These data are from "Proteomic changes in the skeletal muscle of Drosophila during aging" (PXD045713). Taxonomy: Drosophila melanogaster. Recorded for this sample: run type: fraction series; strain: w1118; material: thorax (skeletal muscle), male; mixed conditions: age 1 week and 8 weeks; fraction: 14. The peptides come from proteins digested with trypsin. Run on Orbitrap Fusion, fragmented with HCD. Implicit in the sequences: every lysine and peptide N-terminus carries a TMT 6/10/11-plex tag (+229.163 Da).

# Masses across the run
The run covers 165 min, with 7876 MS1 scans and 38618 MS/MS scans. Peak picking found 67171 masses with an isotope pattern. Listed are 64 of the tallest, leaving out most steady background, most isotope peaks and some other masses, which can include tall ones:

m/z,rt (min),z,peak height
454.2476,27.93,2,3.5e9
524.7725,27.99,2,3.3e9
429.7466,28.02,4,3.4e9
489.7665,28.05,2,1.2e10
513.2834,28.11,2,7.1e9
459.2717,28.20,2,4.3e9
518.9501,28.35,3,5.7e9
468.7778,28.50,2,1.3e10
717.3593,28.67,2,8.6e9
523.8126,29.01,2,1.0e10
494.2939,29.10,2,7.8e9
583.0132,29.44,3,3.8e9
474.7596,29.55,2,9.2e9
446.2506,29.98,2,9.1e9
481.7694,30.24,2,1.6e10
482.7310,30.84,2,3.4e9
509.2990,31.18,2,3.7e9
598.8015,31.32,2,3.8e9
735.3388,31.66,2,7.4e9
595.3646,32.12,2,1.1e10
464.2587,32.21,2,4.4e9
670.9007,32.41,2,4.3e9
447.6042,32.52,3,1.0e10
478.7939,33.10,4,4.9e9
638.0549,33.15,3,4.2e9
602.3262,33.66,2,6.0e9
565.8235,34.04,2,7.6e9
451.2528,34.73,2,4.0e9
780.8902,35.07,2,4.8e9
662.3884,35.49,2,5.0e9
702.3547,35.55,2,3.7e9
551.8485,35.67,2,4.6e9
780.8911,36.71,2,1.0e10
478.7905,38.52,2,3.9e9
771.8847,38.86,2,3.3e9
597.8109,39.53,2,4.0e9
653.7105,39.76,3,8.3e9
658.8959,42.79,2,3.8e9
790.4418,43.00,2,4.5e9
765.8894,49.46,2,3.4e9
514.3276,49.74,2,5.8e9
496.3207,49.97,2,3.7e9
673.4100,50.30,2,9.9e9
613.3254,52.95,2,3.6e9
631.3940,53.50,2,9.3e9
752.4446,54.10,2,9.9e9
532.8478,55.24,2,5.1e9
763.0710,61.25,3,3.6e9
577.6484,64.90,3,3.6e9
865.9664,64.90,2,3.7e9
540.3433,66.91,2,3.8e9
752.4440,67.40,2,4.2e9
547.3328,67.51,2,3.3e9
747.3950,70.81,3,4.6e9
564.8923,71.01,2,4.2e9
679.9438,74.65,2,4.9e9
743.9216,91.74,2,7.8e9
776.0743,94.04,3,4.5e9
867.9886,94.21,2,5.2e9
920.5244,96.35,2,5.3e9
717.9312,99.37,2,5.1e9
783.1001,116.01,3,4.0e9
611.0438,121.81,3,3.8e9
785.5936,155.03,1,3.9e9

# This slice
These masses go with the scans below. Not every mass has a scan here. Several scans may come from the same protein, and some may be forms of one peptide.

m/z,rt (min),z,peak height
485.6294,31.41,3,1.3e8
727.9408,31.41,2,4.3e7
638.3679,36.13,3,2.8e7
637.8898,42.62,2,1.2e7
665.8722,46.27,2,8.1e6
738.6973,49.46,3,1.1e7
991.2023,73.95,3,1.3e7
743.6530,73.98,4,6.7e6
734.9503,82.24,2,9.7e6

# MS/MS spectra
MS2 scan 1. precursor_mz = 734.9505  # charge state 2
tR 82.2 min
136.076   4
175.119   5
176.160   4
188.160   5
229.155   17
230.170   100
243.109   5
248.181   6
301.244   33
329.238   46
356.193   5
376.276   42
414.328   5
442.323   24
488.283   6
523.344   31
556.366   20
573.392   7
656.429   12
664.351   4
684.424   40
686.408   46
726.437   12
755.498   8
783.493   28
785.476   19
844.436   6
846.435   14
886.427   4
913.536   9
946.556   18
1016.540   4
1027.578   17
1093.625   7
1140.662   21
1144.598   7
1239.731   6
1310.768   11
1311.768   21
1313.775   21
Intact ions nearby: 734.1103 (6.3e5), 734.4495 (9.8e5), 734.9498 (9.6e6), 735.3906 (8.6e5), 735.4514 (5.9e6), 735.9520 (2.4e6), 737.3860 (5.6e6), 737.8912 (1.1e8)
Hits:
- VLNQVYFK (almost certain)
Interpreted peaks: 376.276 (y1), 523.344 (y2), 686.408 (y3), 785.476 (y4), 913.536 (y5), 1027.578 (y6), 1140.662 (y7), 329.238 (b1), 442.323 (b2), 556.366 (b3), 684.424 (b4), 783.493 (b5), 946.556 (b6), 1093.625 (b7), 301.244 (a1), 414.328 (a2), 656.429 (a4), 755.498 (a5), 726.437 (parent-NH3 2+), 243.109 (internal NQ), 356.193 (internal LNQ), 136.076 (imm. Y), 230.170 (intact tag)

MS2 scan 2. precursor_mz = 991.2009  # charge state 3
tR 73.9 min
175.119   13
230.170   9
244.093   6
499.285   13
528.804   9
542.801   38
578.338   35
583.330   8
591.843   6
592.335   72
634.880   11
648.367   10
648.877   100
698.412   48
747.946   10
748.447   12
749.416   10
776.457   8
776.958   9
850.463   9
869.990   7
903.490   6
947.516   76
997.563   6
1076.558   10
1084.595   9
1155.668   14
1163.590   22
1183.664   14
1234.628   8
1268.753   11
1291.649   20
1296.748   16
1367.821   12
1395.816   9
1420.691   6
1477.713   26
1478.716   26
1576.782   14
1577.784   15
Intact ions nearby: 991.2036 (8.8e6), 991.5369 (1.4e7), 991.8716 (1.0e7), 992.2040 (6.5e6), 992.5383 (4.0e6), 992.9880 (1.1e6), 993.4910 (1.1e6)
Hits:
- SRPGQLESVLVVGEGASEPTTSATTLR (almost certain)
Interpreted peaks: 175.119 (y1), 648.367 (y6), 749.416 (y7), 850.463 (y8), 947.516 (y9), 1076.558 (y10), 1163.590 (y11), 1234.628 (y12), 1291.649 (y13), 1420.691 (y14), 1477.713 (y15), 1576.782 (y16), 997.563 (b7), 499.285 (b7 2+), 1084.595 (b8), 542.801 (b8 2+), 1183.664 (b9), 592.335 (b9 2+), 1296.748 (b10), 648.877 (b10 2+), 1395.816 (b11), 698.412 (b11 2+), 747.946 (b12 2+), 776.457 (b13 2+), 583.330 (b9-H2O 2+), 1155.668 (a9), 1268.753 (a10), 1367.821 (a11), 244.093 (internal GEG), 230.170 (intact tag), 748.447 (b12 2+ iso1), 776.958 (b13 2+ iso1), 1478.716 (y15 iso1), 1577.784 (y16 iso1)

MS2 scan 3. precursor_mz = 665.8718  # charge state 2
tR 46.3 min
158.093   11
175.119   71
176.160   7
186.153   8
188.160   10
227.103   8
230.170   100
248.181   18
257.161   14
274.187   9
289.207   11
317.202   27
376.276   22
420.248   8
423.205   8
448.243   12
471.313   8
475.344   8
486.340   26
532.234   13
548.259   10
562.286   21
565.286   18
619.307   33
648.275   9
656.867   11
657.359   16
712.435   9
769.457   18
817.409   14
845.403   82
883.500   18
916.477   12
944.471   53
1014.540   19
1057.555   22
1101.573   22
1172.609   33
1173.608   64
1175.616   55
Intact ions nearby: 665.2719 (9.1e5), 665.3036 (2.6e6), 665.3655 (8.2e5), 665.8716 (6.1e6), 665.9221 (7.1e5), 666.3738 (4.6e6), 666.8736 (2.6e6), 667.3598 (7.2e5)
Hits:
- SMNGPEVIVR (almost certain)
Interpreted peaks: 175.119 (y1), 274.187 (y2), 486.340 (y4), 712.435 (y6), 769.457 (y7), 883.500 (y8), 1014.540 (y9), 317.202 (b1), 448.243 (b2), 562.286 (b3), 619.307 (b4), 845.403 (b6), 944.471 (b7), 1057.555 (b8), 158.093 (y1-NH3), 257.161 (y2-NH3), 289.207 (a1), 420.248 (a2), 817.409 (a6), 916.477 (a7), 656.867 (parent-H2O 2+), 657.359 (parent-NH3 2+), 227.103 (internal PE), 230.170 (intact tag)

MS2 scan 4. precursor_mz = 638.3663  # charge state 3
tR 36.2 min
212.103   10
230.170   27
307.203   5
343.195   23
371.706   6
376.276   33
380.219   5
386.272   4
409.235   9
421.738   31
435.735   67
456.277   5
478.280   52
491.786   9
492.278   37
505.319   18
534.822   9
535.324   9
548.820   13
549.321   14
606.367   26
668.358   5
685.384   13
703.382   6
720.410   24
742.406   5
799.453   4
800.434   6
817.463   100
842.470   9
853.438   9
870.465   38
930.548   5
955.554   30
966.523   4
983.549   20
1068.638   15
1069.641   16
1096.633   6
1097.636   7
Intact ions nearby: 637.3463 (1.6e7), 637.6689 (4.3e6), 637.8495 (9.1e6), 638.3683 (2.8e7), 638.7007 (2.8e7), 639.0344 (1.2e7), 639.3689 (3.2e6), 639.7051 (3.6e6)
Hits:
- RSPDGQIIPNTEK (almost certain)
Interpreted peaks: 376.276 (y1), 505.319 (y2), 606.367 (y3), 720.410 (y4), 817.463 (y5), 409.235 (y5 2+), 930.548 (y6), 386.272 (b1), 685.384 (b4), 343.195 (b4 2+), 742.406 (b5), 371.706 (b5 2+), 870.465 (b6), 435.735 (b6 2+), 983.549 (b7), 492.278 (b7 2+), 1096.633 (b8), 548.820 (b8 2+), 703.382 (y4-NH3), 799.453 (y5-H2O), 800.434 (y5-NH3), 456.277 (b2-NH3), 668.358 (b4-NH3), 853.438 (b6-NH3), 966.523 (b7-NH3), 842.470 (a6), 955.554 (a7), 1068.638 (a8), 212.103 (internal PN), 230.170 (intact tag), 549.321 (b8 2+ iso1), 1069.641 (a8 iso1), 1097.636 (b8 iso1)

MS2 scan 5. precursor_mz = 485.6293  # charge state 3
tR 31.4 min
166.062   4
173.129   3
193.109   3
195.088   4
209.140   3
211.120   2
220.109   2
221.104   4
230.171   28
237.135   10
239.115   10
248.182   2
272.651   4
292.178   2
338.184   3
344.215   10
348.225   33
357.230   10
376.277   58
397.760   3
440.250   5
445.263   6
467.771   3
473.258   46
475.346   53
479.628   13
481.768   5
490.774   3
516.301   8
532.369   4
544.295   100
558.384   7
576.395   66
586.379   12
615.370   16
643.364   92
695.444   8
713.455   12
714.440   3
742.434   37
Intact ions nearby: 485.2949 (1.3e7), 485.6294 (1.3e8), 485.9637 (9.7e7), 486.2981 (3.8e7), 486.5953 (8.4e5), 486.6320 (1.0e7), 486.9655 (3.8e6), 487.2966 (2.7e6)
Hits:
- NEAVVHTVK (almost certain)
Interpreted peaks: 376.277 (y1), 475.346 (y2), 576.395 (y3), 713.455 (y4), 357.230 (y4 2+), 344.215 (b1), 473.258 (b2), 544.295 (b3), 643.364 (b4), 742.434 (b5), 440.250 (b6 2+), 490.774 (b7 2+), 558.384 (y3-H2O), 695.444 (y4-H2O), 348.225 (y4-H2O 2+), 397.760 (y5-H2O 2+), 481.768 (b7-H2O 2+), 445.263 (a2), 516.301 (a3), 615.370 (a4), 714.440 (a5), 479.628 (parent-H2O 3+), 209.140 (internal VH-CO), 211.120 (internal HT-CO), 221.104 (internal HT-H2O), 237.135 (internal VH), 239.115 (internal HT), 338.184 (internal VHT), 230.171 (intact tag)

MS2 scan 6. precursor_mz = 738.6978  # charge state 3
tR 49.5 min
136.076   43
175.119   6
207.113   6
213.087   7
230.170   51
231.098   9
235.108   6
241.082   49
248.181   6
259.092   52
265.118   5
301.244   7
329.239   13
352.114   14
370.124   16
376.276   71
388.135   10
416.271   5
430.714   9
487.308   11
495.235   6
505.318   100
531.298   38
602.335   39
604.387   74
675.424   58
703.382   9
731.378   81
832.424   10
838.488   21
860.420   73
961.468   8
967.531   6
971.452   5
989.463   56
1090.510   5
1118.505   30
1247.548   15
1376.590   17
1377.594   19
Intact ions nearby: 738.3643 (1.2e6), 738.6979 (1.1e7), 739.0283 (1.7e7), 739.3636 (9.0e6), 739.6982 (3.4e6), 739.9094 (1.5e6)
Hits:
- VSDAEEEEEEYAVEK (almost certain)
Interpreted peaks: 376.276 (y1), 505.318 (y2), 604.387 (y3), 675.424 (y4), 838.488 (y5), 967.531 (y6), 329.239 (b1), 416.271 (b2), 531.298 (b3), 602.335 (b4), 731.378 (b5), 860.420 (b6), 989.463 (b7), 1118.505 (b8), 1247.548 (b9), 1376.590 (b10), 487.308 (y2-H2O), 971.452 (b7-H2O), 301.244 (a1), 703.382 (a5), 832.424 (a6), 961.468 (a7), 1090.510 (a8), 207.113 (internal YA-CO), 231.098 (internal EE-CO), 235.108 (internal YA), 241.082 (internal EE-H2O), 259.092 (internal EE), 370.124 (internal EEE-H2O), 388.135 (internal EEE), 136.076 (imm. Y), 230.170 (intact tag), 1377.594 (b10 iso1)

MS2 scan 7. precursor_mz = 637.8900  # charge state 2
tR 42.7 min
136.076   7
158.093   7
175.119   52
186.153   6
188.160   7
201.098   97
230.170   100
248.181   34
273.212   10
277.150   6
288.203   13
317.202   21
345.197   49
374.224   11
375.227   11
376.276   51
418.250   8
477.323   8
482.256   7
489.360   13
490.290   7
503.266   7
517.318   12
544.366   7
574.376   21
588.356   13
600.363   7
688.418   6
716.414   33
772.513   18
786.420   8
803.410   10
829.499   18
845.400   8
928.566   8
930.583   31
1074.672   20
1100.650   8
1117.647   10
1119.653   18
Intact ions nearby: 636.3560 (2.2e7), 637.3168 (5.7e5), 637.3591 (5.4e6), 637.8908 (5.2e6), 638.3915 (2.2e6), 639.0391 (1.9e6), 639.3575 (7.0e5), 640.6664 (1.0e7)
Hits:
- DGTPSVIK (highly likely)
Interpreted peaks: 376.276 (y1), 489.360 (y2), 772.513 (y5), 930.583 (y7), 345.197 (b1), 503.266 (b3), 786.420 (b6), 317.202 (a1), 374.224 (a2), 230.170 (intact tag)

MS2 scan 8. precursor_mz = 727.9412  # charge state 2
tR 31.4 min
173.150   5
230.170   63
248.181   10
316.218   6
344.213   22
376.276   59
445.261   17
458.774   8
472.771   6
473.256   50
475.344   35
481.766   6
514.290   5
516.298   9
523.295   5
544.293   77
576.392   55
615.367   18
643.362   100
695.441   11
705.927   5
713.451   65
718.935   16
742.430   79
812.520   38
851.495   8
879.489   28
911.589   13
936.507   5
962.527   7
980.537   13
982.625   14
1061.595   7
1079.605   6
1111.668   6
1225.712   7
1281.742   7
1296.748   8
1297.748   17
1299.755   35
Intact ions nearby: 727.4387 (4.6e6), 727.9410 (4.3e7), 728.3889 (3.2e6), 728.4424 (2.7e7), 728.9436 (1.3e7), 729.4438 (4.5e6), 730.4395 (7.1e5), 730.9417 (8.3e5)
Same neutral mass as scan 5, at another charge and at about the same time. Recurring here: scan 5's b2, b3, b4, b5, y1, y2, y3 and y4.
Hits:
- NEAVVHTVK (almost certain)
Interpreted peaks: 376.276 (y1), 475.344 (y2), 576.392 (y3), 713.451 (y4), 812.520 (y5), 911.589 (y6), 982.625 (y7), 1111.668 (y8), 344.213 (b1), 473.256 (b2), 544.293 (b3), 643.362 (b4), 742.430 (b5), 879.489 (b6), 980.537 (b7), 1079.605 (b8), 695.441 (y4-H2O), 962.527 (b7-H2O), 481.766 (b7-H2O 2+), 1061.595 (b8-H2O), 316.218 (a1), 445.261 (a2), 516.298 (a3), 615.367 (a4), 851.495 (a6), 718.935 (parent-H2O 2+), 230.170 (intact tag)

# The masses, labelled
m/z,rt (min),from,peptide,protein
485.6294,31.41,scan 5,NEAVVHTVK,Hml
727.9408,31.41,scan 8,NEAVVHTVK,Hml
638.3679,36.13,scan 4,RSPDGQIIPNTEK,Hml
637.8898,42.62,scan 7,DGTPSVIK,Hml
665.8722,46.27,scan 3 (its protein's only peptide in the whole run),SMNGPEVIVR,PlexA (rests on one peptide)
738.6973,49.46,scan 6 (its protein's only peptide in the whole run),VSDAEEEEEEYAVEK,Su(var)205 (rests on one peptide)
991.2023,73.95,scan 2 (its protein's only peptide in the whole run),SRPGQLESVLVVGEGASEPTTSATTLR,Pcyt1 (rests on one peptide)
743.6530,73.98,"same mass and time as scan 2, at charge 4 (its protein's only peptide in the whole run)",SRPGQLESVLVVGEGASEPTTSATTLR,Pcyt1 (rests on one peptide)
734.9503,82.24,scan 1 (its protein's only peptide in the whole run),VLNQVYFK,FASN3 (rests on one peptide)

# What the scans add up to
- Scans 4, 5, 7 and 8: 3 peptides of Hemolectin (Hml, Q9U5D0). These scans cover residues 922-929, 2853-2865 and 3348-3356 of its 3843 residues.